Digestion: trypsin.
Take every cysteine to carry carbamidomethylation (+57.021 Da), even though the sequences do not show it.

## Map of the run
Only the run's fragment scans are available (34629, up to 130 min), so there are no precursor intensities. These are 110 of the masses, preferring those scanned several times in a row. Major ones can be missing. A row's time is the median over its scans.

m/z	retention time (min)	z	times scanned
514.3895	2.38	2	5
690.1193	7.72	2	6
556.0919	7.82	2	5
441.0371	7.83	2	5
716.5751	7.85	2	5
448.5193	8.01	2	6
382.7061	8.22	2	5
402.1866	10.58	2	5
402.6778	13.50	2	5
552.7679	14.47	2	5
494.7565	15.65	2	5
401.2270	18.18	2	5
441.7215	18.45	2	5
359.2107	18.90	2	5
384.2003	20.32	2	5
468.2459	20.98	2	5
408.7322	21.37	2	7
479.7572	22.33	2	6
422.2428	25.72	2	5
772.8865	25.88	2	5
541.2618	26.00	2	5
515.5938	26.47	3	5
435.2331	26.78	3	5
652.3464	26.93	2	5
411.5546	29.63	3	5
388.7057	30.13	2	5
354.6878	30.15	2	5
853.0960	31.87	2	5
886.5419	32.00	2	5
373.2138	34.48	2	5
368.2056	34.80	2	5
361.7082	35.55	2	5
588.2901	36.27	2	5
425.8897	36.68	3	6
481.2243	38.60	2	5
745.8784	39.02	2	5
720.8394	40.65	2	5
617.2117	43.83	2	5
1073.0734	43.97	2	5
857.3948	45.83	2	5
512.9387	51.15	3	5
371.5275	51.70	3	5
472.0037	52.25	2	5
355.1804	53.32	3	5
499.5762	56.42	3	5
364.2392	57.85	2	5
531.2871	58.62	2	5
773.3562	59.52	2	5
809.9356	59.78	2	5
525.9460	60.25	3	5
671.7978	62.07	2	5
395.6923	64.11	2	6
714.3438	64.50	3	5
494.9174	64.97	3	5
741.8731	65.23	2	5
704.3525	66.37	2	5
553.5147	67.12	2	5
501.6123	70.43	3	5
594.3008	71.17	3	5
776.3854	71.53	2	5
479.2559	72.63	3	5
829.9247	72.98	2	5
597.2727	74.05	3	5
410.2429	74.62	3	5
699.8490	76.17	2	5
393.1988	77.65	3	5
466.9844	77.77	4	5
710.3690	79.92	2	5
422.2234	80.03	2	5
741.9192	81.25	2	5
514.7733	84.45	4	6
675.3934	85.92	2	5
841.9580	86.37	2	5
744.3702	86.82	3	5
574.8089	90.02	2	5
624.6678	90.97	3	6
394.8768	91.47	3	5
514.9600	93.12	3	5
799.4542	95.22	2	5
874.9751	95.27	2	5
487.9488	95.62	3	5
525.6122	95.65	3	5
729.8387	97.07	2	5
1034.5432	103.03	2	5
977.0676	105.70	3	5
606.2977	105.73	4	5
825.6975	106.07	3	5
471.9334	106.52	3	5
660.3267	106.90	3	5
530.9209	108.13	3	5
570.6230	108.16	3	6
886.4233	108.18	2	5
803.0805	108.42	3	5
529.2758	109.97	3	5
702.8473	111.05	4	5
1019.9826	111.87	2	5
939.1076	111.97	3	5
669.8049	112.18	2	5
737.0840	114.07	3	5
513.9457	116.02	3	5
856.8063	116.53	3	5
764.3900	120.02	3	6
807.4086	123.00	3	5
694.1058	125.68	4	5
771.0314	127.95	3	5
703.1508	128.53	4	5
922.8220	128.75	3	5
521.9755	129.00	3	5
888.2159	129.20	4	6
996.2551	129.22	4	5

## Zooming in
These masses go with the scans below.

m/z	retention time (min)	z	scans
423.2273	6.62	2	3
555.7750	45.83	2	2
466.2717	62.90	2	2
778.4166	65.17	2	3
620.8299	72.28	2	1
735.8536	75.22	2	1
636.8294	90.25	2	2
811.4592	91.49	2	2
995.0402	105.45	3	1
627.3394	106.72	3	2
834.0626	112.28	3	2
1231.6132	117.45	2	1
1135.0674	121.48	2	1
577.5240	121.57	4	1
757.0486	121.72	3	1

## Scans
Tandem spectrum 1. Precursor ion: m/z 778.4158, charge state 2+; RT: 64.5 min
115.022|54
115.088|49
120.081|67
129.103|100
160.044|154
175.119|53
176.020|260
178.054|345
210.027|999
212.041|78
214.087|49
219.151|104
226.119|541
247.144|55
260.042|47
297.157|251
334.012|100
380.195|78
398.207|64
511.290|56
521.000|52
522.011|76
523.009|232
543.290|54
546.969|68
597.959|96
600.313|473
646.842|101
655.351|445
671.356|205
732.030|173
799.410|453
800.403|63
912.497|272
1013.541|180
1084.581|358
Explained peaks: 600.313 [y5], 671.356 [y6 +A], 799.410 [y8 +GA], 912.497 [y9 +L], 1013.541 [y10 +T], 1084.581 [y11 +A], 655.351 [y13++ +PQ], 247.144 [b2 +VF], 543.290 [b5 +PQA], 129.103 [y1-H2O], 646.842 [y13-NH3++], 219.151 [a2], 226.119 [int(PQ)], 297.157 [int(PQA)], 398.207 [int(PQAT)], 511.290 [int(PQATL)], 120.081 [immonium F]
Interpretation: VFPQATLGAAPQNNK
Estimated probability: 0.99

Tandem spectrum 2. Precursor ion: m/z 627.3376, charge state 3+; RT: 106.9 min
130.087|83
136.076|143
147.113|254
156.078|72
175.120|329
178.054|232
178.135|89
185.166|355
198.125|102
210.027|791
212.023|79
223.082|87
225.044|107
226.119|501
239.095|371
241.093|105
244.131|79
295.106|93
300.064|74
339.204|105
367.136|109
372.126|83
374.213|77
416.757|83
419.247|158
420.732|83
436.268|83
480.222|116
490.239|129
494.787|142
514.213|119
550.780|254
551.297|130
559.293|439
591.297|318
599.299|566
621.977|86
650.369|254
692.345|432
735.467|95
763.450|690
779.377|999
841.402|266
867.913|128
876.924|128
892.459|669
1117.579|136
Explained peaks: 175.120 [y1 +R], 419.247 [y3 +ML], 591.297 [y5 +GD], 692.345 [y6 +T], 779.377 [y7 +S], 892.459 [y8 +L], 1117.579 [y10 +PQ], 559.293 [y10++], 650.369 [b6], 763.450 [b7 +I], 494.787 [b9++ +PQ], 550.780 [y10-NH3++], 185.166 [a2], 198.125 [int(PQ-CO)], 226.119 [int(PQ)], 244.131 [int(DK)], 339.204 [int(IPQ)], 436.268 [int(KHGI)]
Interpretation: LVDKHGIPQLSTGDMLR
Estimated probability: 0.99

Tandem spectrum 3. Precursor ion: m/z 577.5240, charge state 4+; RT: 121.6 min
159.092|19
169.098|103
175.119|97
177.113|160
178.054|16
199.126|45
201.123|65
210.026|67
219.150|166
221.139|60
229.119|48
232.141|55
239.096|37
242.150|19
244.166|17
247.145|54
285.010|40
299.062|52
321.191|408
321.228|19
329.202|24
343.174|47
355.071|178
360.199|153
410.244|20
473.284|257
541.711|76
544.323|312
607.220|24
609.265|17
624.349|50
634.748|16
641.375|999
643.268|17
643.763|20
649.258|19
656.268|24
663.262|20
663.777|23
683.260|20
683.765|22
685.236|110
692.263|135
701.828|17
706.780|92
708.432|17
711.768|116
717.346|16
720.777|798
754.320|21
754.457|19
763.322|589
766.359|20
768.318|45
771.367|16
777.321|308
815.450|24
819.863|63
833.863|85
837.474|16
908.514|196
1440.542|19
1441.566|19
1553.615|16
Explained peaks: 175.119 [y1 +R], 232.141 [y2 +G], 360.199 [y3 +Q], 473.284 [y4 +L], 544.323 [y5 +A], 641.375 [y6 +P], 321.191 [y6++], 754.457 [y7 +I], 229.119 [b2 +VE], 1440.542 [b12], 1553.615 [b13 +I], 343.174 [y3-NH3], 624.349 [y6-NH3], 201.123 [a2], 410.244 [int(PALQ)], 159.092 [immonium W]
Interpretation: VECEIVAQDWDGIIPALQGR with a calcium ion in place of two protons (+37.947 Da); the site is not settled
Estimated probability: 0.40

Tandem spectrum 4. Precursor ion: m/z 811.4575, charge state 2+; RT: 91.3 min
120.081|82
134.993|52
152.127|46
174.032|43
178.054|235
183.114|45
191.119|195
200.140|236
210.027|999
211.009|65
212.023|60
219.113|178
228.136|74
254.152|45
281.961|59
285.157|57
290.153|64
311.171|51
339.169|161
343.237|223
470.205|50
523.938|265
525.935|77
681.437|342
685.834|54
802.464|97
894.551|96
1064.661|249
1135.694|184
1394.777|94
Explained peaks: 343.237 [y3 +PVK], 681.437 [y6 +PLQ], 894.551 [y8 +NV], 1064.661 [y10 +GI], 1135.694 [y11 +A], 1394.777 [y14 +GAM], 228.136 [b2 +QV], 285.157 [b3 +G], 339.169 [b4-NH3], 470.205 [b5-NH3], 200.140 [a2], 802.464 [prec-H2O++], 311.171 [int(NVP)]
Interpretation: QVGAMAGINVPLQPVK
Estimated probability: 0.90

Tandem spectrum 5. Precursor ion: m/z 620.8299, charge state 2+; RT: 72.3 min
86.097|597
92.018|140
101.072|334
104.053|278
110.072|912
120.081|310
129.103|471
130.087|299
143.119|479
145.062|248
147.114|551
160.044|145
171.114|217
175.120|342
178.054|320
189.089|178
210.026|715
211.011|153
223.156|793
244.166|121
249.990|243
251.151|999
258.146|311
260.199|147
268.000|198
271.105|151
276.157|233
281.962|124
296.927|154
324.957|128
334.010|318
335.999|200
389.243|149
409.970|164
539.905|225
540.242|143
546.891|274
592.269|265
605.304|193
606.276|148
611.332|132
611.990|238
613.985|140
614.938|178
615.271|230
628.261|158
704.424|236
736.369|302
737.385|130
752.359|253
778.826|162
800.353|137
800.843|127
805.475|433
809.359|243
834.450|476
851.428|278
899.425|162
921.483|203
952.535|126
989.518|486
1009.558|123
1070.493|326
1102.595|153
Explained peaks: 147.114 [y1 +K], 276.157 [y2 +E], 389.243 [y3 +I], 989.518 [y9], 1102.595 [y10 +L], 251.151 [b2 +HL], 752.359 [b7], 851.428 [b8 +V], 129.103 [y1-H2O], 130.087 [y1-NH3], 258.146 [y2-H2O], 223.156 [a2], 611.332 [prec-H2O++], 86.097 [immonium L/I], 110.072 [immonium H]
Interpretation: HLTVDADVIEK as its M+1 isotope
Estimated probability: 0.85

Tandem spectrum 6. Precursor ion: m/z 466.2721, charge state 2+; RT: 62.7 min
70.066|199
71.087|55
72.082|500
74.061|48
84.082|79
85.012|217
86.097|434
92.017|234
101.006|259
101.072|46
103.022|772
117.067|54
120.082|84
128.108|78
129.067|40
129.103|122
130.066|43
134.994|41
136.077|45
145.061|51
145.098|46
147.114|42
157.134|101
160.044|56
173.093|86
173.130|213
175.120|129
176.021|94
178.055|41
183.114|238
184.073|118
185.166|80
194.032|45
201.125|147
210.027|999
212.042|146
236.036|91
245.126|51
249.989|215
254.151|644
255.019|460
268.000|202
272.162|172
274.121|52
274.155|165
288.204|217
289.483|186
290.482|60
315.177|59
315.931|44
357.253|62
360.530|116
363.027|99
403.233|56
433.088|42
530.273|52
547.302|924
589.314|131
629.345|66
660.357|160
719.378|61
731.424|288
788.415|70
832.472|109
Explained peaks: 175.120 [y1 +R], 547.302 [y5], 274.155 [y5++], 731.424 [y7 +AI], 832.472 [y8 +T], 201.125 [b2 +VT], 272.162 [b3 +A], 530.273 [y5-NH3], 183.114 [b2-H2O], 254.151 [b3-H2O], 173.130 [a2], 70.066 [immonium P], 72.082 [immonium V], 74.061 [immonium T], 86.097 [immonium L/I], 120.082 [immonium F]
Interpretation: VTAIPAGFR
Estimated probability: 0.98

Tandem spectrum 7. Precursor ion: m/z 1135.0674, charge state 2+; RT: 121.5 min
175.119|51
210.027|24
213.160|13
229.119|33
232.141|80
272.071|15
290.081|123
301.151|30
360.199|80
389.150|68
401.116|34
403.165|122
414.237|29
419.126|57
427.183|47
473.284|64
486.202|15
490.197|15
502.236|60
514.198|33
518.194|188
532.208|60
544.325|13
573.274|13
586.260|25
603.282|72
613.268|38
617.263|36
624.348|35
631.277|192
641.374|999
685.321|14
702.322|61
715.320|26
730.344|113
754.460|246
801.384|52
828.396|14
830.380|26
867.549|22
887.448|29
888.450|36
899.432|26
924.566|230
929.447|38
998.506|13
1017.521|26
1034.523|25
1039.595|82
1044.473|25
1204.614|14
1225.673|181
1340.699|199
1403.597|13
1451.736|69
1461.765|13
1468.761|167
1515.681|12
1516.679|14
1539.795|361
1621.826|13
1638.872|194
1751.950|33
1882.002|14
Explained peaks: 175.119 [y1 +R], 232.141 [y2 +G], 360.199 [y3 +Q], 473.284 [y4 +L], 544.325 [y5 +A], 641.374 [y6 +P], 754.460 [y7 +I], 867.549 [y8 +I], 924.566 [y9 +G], 1039.595 [y10 +D], 1225.673 [y11 +W], 1340.699 [y12 +D], 1468.761 [y13 +Q], 1539.795 [y14 +A], 1638.872 [y15 +V], 1751.950 [y16 +I], 229.119 [b2 +VE], 389.150 [b3 +C], 518.194 [b4 +E], 631.277 [b5 +I], 730.344 [b6 +V], 801.384 [b7 +A], 929.447 [b8 +Q], 1044.473 [b9 +D], 1515.681 [b13], 624.348 [y6-NH3], 1451.736 [y13-NH3], 1621.826 [y15-NH3], 613.268 [b5-H2O], 490.197 [a4], 603.282 [a5], 213.160 [int(IV)], 272.071 [int(EC-H2O)], 290.081 [int(EC)], 401.116 [int(ECE-H2O)], 403.165 [int(CEI)], 419.126 [int(ECE)], 502.236 [int(CEIV)], 532.208 [int(ECEI)], 1516.679 [b13 M+1]
Interpretation: VECEIVAQDWDGIIPALQGR
Estimated probability: 0.99

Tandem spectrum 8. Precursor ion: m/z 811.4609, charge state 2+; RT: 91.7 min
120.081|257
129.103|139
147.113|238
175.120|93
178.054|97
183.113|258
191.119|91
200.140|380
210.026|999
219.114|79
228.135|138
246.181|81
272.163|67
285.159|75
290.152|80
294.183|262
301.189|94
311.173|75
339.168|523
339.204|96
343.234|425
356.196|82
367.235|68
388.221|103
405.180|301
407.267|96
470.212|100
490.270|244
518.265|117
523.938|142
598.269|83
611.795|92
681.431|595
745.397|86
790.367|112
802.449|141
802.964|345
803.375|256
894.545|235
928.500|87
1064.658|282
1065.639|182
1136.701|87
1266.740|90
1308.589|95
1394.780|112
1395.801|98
Same precursor as scan 4 and at about the same time. Recurring here: scan 4's b2, b3, y3, y6, y8, y10 and y14.
Explained peaks: 147.113 [y1 +K], 246.181 [y2 +V], 343.234 [y3 +P], 681.431 [y6 +PLQ], 894.545 [y8 +NV], 1064.658 [y10 +GI], 1266.740 [y12 +MA], 1394.780 [y14 +GA], 228.135 [b2 +QV], 285.159 [b3 +G], 356.196 [b4 +A], 129.103 [y1-H2O], 339.168 [b4-NH3], 470.212 [b5-NH3], 598.269 [b7-NH3], 200.140 [a2], 802.449 [prec-H2O++], 311.173 [int(NVP)], 339.204 [int(PLQ)]
Interpretation: QVGAMAGINVPLQPVK
Estimated probability: 0.99

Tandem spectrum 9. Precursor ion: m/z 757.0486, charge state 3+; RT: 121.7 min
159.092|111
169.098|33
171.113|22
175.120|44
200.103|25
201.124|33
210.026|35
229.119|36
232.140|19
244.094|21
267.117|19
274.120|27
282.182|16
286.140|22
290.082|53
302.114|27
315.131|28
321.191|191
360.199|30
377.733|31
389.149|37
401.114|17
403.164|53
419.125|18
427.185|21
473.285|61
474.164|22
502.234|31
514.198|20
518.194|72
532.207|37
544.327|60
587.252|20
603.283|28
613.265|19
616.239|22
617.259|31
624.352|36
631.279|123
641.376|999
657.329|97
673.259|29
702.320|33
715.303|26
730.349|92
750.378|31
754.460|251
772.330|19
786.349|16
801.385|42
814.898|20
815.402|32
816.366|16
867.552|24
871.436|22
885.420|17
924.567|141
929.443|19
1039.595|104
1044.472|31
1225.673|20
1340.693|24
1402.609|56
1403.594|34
The same neutral mass as scan 7, in a different charge state and at about the same time. The peaks in common include scan 7's y5, y6, y7, y8, y9, y10, y11 and y12.
Explained peaks: 175.120 [y1 +R], 232.140 [y2 +G], 360.199 [y3 +Q], 473.285 [y4 +L], 544.327 [y5 +A], 641.376 [y6 +P], 321.191 [y6++], 754.460 [y7 +I], 377.733 [y7++], 867.552 [y8 +I], 924.567 [y9 +G], 1039.595 [y10 +D], 1225.673 [y11 +W], 1340.693 [y12 +D], 229.119 [b2 +VE], 389.149 [b3 +C], 518.194 [b4 +E], 631.279 [b5 +I], 730.349 [b6 +V], 801.385 [b7 +A], 929.443 [b8 +Q], 1044.472 [b9 +D], 1402.609 [b12 +WDG], 624.352 [y6-NH3], 613.265 [b5-H2O], 201.124 [a2], 603.283 [a5], 169.098 [int(PA)], 171.113 [int(VA)], 200.103 [int(AQ)], 244.094 [int(QD)], 274.120 [int(DW-CO)], 282.182 [int(IPA)], 286.140 [int(DGI)], 290.082 [int(EC)], 302.114 [int(DW)], 315.131 [int(AQD)], 401.114 [int(ECE-H2O)], 403.164 [int(CEI)], 419.125 [int(ECE)], 474.164 [int(DWDG)], 502.234 [int(CEIV)], 532.207 [int(ECEI)], 159.092 [immonium W]
Interpretation: VECEIVAQDWDGIIPALQGR
Estimated probability: 0.99

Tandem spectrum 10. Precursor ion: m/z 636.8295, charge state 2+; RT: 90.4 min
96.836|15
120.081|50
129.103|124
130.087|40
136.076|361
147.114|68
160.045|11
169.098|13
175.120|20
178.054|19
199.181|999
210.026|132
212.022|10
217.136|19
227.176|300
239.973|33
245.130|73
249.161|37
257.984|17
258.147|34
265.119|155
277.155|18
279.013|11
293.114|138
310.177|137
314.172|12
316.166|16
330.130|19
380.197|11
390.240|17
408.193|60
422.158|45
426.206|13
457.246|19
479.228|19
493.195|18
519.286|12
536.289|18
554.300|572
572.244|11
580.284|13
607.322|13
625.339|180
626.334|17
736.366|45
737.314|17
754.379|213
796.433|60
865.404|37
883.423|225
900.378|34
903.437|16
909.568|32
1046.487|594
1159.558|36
Explained peaks: 147.114 [y1 +K], 310.177 [y2 +Y], 457.246 [y3 +F], 554.300 [y4 +P], 625.339 [y5 +A], 754.379 [y6 +E], 883.423 [y7 +E], 1046.487 [y8 +Y], 580.284 [y9++ +I], 227.176 [b2 +LI], 390.240 [b3 +Y], 519.286 [b4 +E], 129.103 [y1-H2O], 130.087 [y1-NH3], 536.289 [y4-H2O], 736.366 [y6-H2O], 865.404 [y7-H2O], 199.181 [a2], 169.098 [int(AP)], 217.136 [int(PF-CO)], 245.130 [int(PF)], 249.161 [int(IY-CO)], 265.119 [int(YE-CO)], 277.155 [int(IY)], 293.114 [int(YE)], 316.166 [int(APF)], 330.130 [int(EEA)], 408.193 [int(PFY)], 422.158 [int(YEE)], 479.228 [int(APFY)], 493.195 [int(YEEA)], 120.081 [immonium F], 136.076 [immonium Y]
Interpretation: LIYEEAPFYK
Estimated probability: 0.99

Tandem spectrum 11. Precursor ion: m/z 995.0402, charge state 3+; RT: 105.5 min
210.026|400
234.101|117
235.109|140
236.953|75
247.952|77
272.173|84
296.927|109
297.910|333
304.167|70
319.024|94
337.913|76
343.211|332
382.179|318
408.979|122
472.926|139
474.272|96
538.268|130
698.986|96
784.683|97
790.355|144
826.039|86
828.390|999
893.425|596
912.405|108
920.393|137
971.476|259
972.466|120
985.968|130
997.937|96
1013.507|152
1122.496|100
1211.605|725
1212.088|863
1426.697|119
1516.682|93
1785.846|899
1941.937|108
Explained peaks: -
Interpretation: unidentified

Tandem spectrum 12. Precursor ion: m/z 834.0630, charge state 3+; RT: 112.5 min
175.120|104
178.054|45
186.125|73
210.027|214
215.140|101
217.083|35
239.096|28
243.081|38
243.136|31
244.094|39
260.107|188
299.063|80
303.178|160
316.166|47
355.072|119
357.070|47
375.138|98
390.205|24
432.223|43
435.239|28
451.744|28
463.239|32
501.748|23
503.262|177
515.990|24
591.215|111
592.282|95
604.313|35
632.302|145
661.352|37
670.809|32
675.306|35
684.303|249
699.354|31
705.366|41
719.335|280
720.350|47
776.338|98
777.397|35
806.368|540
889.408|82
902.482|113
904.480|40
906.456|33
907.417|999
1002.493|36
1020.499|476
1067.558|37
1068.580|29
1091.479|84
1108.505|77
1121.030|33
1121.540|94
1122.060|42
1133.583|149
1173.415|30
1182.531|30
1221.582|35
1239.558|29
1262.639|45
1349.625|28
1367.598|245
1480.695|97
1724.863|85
Explained peaks: 175.120 [y1 +R], 303.178 [y2 +Q], 432.223 [y3 +E], 503.262 [y4 +A], 632.302 [y5 +E], 719.335 [y6 +S], 806.368 [y7 +S], 907.417 [y8 +T], 1020.499 [y9 +L], 1133.583 [y10 +I], 1262.639 [y11 +E], 1724.863 [y15], 1121.030 [y20++], 260.107 [b2 +MQ], 375.138 [b3 +D], 591.215 [b5 +SE], 776.338 [b7 +GK], 1091.479 [b10 +PFA], 1367.598 [b12 +FE], 684.303 [b12++], 1480.695 [b13 +I], 889.408 [y8-H2O], 1002.493 [y9-H2O], 501.748 [y9-H2O++], 243.081 [b2-NH3], 675.306 [b12-H2O++], 186.125 [int(GK)], 215.140 [int(LT)], 217.083 [int(SE)], 243.136 [int(EI)], 244.094 [int(QD)], 316.166 [int(PFA)], 390.205 [int(FEI)], 463.239 [int(PFAF)], 592.282 [int(PFAFE)], 705.366 [int(PFAFEI)]
Interpretation: MQDSEGKPFAFEILTSSEAEQR
Estimated probability: 0.99

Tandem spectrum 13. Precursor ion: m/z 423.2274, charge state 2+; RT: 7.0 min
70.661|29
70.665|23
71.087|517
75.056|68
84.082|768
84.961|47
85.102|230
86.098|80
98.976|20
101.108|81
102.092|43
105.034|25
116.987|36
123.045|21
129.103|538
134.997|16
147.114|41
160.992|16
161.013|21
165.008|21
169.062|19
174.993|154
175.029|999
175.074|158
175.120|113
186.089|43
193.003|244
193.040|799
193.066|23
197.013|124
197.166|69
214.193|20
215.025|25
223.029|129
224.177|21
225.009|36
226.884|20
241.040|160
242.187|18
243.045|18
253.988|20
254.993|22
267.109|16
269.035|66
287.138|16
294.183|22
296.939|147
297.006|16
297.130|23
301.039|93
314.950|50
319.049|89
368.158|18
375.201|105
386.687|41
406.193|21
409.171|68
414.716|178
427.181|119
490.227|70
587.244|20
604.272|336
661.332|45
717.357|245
Explained peaks: 175.120 [y1 +R], 375.201 [y3 +AE], 490.227 [y4 +D], 604.272 [y5 +N], 717.357 [y6 +L], 242.187 [b2 +KL], 287.138 [y2-NH3], 587.244 [y5-NH3], 224.177 [b2-H2O], 101.108 [a1], 214.193 [a2], 414.716 [prec-NH3++], 84.082 [immonium K-NH3], 86.098 [immonium L/I]
Interpretation: KLNDAER
Estimated probability: 0.99

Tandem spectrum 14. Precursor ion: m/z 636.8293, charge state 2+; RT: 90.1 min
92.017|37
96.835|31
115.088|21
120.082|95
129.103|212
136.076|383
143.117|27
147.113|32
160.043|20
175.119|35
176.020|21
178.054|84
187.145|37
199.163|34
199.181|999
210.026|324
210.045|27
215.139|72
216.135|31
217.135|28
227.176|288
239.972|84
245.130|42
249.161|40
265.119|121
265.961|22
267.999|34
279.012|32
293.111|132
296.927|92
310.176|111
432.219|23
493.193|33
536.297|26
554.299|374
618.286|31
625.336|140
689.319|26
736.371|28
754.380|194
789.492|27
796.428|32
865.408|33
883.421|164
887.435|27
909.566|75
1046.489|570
The same precursor as scan 10 and at about the same time. Recurring here: that scan's b2, y1, y2, y4, y5, y6, y7 and y8.
Explained peaks: 147.113 [y1 +K], 310.176 [y2 +Y], 554.299 [y4 +PF], 625.336 [y5 +A], 754.380 [y6 +E], 883.421 [y7 +E], 1046.489 [y8 +Y], 227.176 [b2 +LI], 129.103 [y1-H2O], 736.371 [y6-H2O], 865.408 [y7-H2O], 199.181 [a2], 217.135 [int(PF-CO)], 245.130 [int(PF)], 265.119 [int(YE-CO)], 293.111 [int(YE)], 493.193 [int(YEEA)], 120.082 [immonium F], 136.076 [immonium Y]
Interpretation: LIYEEAPFYK
Estimated probability: 0.99

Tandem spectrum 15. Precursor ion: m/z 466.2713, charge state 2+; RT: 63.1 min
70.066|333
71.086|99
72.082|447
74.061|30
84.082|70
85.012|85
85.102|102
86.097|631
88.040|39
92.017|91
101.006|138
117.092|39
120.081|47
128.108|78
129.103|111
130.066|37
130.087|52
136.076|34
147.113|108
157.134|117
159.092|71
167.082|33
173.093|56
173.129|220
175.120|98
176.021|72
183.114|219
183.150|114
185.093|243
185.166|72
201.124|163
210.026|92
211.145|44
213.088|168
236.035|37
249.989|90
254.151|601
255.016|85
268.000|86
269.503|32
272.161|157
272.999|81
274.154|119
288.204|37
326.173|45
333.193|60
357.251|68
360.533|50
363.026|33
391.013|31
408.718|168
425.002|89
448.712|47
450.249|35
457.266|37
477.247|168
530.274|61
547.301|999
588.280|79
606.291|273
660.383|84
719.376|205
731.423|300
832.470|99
The same precursor as scan 6 and at about the same time. Recurring here: that scan's b2, b3, y1, y5, y5++, y7 and y8.
Explained peaks: 175.120 [y1 +R], 450.249 [y4 +AGF], 547.301 [y5 +P], 274.154 [y5++], 660.383 [y6 +I], 731.423 [y7 +A], 832.470 [y8 +T], 201.124 [b2 +VT], 272.161 [b3 +A], 530.274 [y5-NH3], 183.114 [b2-H2O], 254.151 [b3-H2O], 173.129 [a2], 457.266 [prec-H2O++], 173.093 [int(TA)], 183.150 [int(IP-CO)], 211.145 [int(IP)], 70.066 [immonium P], 72.082 [immonium V], 74.061 [immonium T], 86.097 [immonium L/I], 120.081 [immonium F]
Interpretation: VTAIPAGFR
Estimated probability: 0.99

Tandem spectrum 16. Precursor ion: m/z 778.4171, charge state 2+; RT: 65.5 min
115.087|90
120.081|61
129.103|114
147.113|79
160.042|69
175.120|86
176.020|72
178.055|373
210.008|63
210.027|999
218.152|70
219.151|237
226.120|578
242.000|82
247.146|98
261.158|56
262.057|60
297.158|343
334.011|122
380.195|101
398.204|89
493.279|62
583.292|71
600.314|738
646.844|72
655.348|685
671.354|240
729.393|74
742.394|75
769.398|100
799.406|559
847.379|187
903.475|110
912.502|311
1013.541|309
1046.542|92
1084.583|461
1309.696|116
Same precursor as scan 1. Recurring here: scan 1's b2, y5, y6, y8, y9, y10, y11 and y13++.
Explained peaks: 147.113 [y1 +K], 261.158 [y2 +N], 600.314 [y5 +PQN], 671.354 [y6 +A], 742.394 [y7 +A], 799.406 [y8 +G], 912.502 [y9 +L], 1013.541 [y10 +T], 1084.583 [y11 +A], 1309.696 [y13 +PQ], 655.348 [y13++], 247.146 [b2 +VF], 129.103 [y1-H2O], 583.292 [y5-NH3], 646.844 [y13-NH3++], 219.151 [a2], 226.120 [int(PQ)], 297.158 [int(PQA)], 398.204 [int(PQAT)], 120.081 [immonium F]
Interpretation: VFPQATLGAAPQNNK
Estimated probability: 0.99

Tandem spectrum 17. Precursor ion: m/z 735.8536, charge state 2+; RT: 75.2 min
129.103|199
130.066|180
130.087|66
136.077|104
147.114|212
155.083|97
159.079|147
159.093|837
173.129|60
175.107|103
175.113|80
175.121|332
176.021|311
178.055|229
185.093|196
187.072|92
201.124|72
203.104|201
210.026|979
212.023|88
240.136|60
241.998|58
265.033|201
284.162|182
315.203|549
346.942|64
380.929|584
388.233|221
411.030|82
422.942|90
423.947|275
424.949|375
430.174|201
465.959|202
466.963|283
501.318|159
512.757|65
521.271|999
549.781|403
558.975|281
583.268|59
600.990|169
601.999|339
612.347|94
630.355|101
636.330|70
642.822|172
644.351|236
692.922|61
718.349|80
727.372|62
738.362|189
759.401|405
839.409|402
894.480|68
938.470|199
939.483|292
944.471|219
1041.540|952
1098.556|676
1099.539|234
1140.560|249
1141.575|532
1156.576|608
Explained peaks: 175.121 [y1 +R], 388.233 [y3 +NV], 501.318 [y4 +I], 630.355 [y5 +E], 759.401 [y6 +E], 944.471 [y8 +GQ], 1041.540 [y9 +P], 521.271 [y9++], 1098.556 [y10 +G], 549.781 [y10++], 642.822 [y11++ +W], 187.072 [b2 +GE], 430.174 [b4 +WG], 612.347 [y5-H2O], 512.757 [y9-NH3++], 159.079 [a2], 159.093 [immonium W]
Interpretation: GEWGPGQEEINVR
Estimated probability: 0.95

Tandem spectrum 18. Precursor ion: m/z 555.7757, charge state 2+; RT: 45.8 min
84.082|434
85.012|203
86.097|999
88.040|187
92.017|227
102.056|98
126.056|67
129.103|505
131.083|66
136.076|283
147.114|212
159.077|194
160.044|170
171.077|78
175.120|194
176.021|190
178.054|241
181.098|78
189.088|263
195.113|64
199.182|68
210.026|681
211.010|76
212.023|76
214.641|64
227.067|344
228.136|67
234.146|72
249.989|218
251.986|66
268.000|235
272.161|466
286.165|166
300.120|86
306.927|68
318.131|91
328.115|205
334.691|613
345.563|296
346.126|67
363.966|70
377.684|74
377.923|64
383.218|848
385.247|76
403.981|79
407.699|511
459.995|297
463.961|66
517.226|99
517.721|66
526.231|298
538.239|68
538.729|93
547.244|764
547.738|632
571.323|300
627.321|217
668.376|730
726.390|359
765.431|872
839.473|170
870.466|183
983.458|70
Explained peaks: 175.120 [y1 +R], 571.323 [y5], 286.165 [y5++], 668.376 [y6 +P], 334.691 [y6++], 765.431 [y7 +P], 383.218 [y7++], 346.126 [b3 +[Acetyl]-SDT], 227.067 [b2-H2O], 328.115 [b3-H2O], 102.056 [a1], 318.131 [a3], 88.040 [immonium D]
Interpretation: [Acetyl]-SDTPPPTTPR
Estimated probability: 0.60

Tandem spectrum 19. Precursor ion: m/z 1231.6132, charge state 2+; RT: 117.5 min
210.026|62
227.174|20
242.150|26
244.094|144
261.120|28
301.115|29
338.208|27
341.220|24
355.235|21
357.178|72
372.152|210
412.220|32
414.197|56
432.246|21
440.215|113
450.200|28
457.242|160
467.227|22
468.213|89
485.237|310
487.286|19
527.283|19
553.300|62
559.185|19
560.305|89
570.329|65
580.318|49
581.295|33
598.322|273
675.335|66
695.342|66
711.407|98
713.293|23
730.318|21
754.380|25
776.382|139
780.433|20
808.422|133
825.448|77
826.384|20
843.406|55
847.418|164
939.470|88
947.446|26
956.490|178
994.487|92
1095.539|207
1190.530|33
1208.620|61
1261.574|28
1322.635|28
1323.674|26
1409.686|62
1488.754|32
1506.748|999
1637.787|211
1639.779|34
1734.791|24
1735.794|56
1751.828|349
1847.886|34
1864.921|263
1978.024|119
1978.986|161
Explained peaks: 432.246 [y4], 560.305 [y5 +Q], 675.335 [y6 +D], 776.382 [y7 +T], 847.418 [y8 +A], 994.487 [y9 +F], 1095.539 [y10 +T], 1208.620 [y11 +I], 1409.686 [y13 +SN], 1506.748 [y14 +P], 1637.787 [y15 +M], 1751.828 [y16 +N], 1864.921 [y17 +L], 244.094 [b3 +AGD], 372.152 [b4 +Q], 485.237 [b5 +I], 598.322 [b6 +I], 711.407 [b7 +L], 825.448 [b8 +N], 956.490 [b9 +M], 1734.791 [y16-NH3], 1847.886 [y17-NH3], 467.227 [b5-H2O], 468.213 [b5-NH3], 581.295 [b6-NH3], 808.422 [b8-NH3], 939.470 [b9-NH3], 457.242 [a5], 570.329 [a6], 227.174 [int(II)], 242.150 [int(QI)], 301.115 [int(GDQ)], 341.220 [int(ILN)], 355.235 [int(QII)], 357.178 [int(DQI)], 412.220 [int(PSNI)], 414.197 [int(GDQI)]
Interpretation: AGDQIILNMPSNITFATDQDAVK
Estimated probability: 0.99

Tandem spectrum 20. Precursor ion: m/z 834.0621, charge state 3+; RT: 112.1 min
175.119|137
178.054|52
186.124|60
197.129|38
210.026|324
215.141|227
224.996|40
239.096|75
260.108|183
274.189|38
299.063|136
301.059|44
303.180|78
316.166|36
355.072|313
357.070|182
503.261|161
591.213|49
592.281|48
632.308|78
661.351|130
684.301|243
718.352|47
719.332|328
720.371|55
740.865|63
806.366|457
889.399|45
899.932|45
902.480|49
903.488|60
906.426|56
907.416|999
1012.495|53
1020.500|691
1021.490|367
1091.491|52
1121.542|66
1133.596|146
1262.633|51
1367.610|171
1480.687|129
Same precursor as scan 12 and at about the same time. Recurring here: scan 12's y4, y5, y6, y7, y8, y9, y10 and y11.
Explained peaks: 175.119 [y1 +R], 303.180 [y2 +Q], 503.261 [y4 +AE], 632.308 [y5 +E], 719.332 [y6 +S], 806.366 [y7 +S], 907.416 [y8 +T], 1020.500 [y9 +L], 1133.596 [y10 +I], 1262.633 [y11 +E], 740.865 [y13++ +AF], 260.108 [b2 +MQ], 591.213 [b5 +DSE], 1091.491 [b10], 1367.610 [b12 +FE], 684.301 [b12++], 1480.687 [b13 +I], 889.399 [y8-H2O], 186.124 [int(GK)], 197.129 [int(LT-H2O)], 215.141 [int(LT)], 316.166 [int(PFA)], 592.281 [int(PFAFE)]
Interpretation: MQDSEGKPFAFEILTSSEAEQR
Estimated probability: 0.99

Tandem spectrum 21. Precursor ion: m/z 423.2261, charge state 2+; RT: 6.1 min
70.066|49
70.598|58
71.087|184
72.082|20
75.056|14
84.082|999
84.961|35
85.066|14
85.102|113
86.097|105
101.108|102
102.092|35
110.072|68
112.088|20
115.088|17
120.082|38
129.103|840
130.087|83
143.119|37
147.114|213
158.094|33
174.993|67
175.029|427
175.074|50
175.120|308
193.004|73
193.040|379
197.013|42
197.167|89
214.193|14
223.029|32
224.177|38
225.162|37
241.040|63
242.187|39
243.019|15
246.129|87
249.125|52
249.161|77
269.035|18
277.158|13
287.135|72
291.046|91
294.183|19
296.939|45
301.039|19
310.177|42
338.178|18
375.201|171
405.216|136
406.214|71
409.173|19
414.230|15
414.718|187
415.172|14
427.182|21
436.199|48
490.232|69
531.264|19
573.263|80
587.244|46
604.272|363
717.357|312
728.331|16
Same precursor as scan 13. The peaks in common include scan 13's b2, y1, y3, y4, y5 and y6.
Explained peaks: 175.120 [y1 +R], 375.201 [y3 +AE], 490.232 [y4 +D], 604.272 [y5 +N], 717.357 [y6 +L], 242.187 [b2 +KL], 158.094 [y1-NH3], 287.135 [y2-NH3], 587.244 [y5-NH3], 224.177 [b2-H2O], 225.162 [b2-NH3], 101.108 [a1], 214.193 [a2], 414.718 [prec-NH3++], 84.082 [immonium K-NH3], 86.097 [immonium L/I], 112.088 [immonium R-NH3]
Interpretation: KLNDAER
Estimated probability: 0.99

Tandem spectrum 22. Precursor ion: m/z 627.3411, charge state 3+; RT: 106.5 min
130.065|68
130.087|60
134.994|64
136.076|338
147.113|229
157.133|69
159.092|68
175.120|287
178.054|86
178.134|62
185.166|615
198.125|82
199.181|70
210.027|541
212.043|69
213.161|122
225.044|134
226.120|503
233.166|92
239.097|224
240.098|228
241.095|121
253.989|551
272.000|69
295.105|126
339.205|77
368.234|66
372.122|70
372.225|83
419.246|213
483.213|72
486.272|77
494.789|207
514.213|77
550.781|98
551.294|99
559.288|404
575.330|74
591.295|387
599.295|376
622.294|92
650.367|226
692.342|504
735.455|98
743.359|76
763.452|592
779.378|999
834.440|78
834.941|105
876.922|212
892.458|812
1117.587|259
Same precursor as scan 2 and at about the same time. Shared peaks include that scan's y1, y3, y5, y6, y7, y8, y10 and y10++.
Explained peaks: 175.120 [y1 +R], 419.246 [y3 +ML], 591.295 [y5 +GD], 692.342 [y6 +T], 779.378 [y7 +S], 892.458 [y8 +L], 1117.587 [y10 +PQ], 559.288 [y10++], 834.440 [y15++], 213.161 [b2 +LV], 650.367 [b6], 763.452 [b7 +I], 494.789 [b9++ +PQ], 550.781 [y10-NH3++], 575.330 [b5-H2O], 486.272 [b9-NH3++], 185.166 [a2], 735.455 [a7], 198.125 [int(PQ-CO)], 226.120 [int(PQ)], 339.205 [int(IPQ)], 834.941 [y15++ M+1]
Interpretation: LVDKHGIPQLSTGDMLR
Estimated probability: 0.99

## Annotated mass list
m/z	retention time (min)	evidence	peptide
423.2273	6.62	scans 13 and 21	KLNDAER
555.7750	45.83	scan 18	[Acetyl]-SDTPPPTTPR (uncertain)
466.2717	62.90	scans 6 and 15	VTAIPAGFR
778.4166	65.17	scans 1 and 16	VFPQATLGAAPQNNK
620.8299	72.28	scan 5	HLTVDADVIEK as its M+1 isotope
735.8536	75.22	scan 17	GEWGPGQEEINVR
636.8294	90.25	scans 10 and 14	LIYEEAPFYK
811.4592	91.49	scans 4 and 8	QVGAMAGINVPLQPVK
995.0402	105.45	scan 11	no label
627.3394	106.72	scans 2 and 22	LVDKHGIPQLSTGDMLR
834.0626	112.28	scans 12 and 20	MQDSEGKPFAFEILTSSEAEQR
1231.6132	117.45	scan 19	AGDQIILNMPSNITFATDQDAVK
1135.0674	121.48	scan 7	VECEIVAQDWDGIIPALQGR
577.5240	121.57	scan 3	VECEIVAQDWDGIIPALQGR with a calcium ion in place of two protons (+37.947 Da); the site is not settled (only a guess)
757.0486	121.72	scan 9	VECEIVAQDWDGIIPALQGR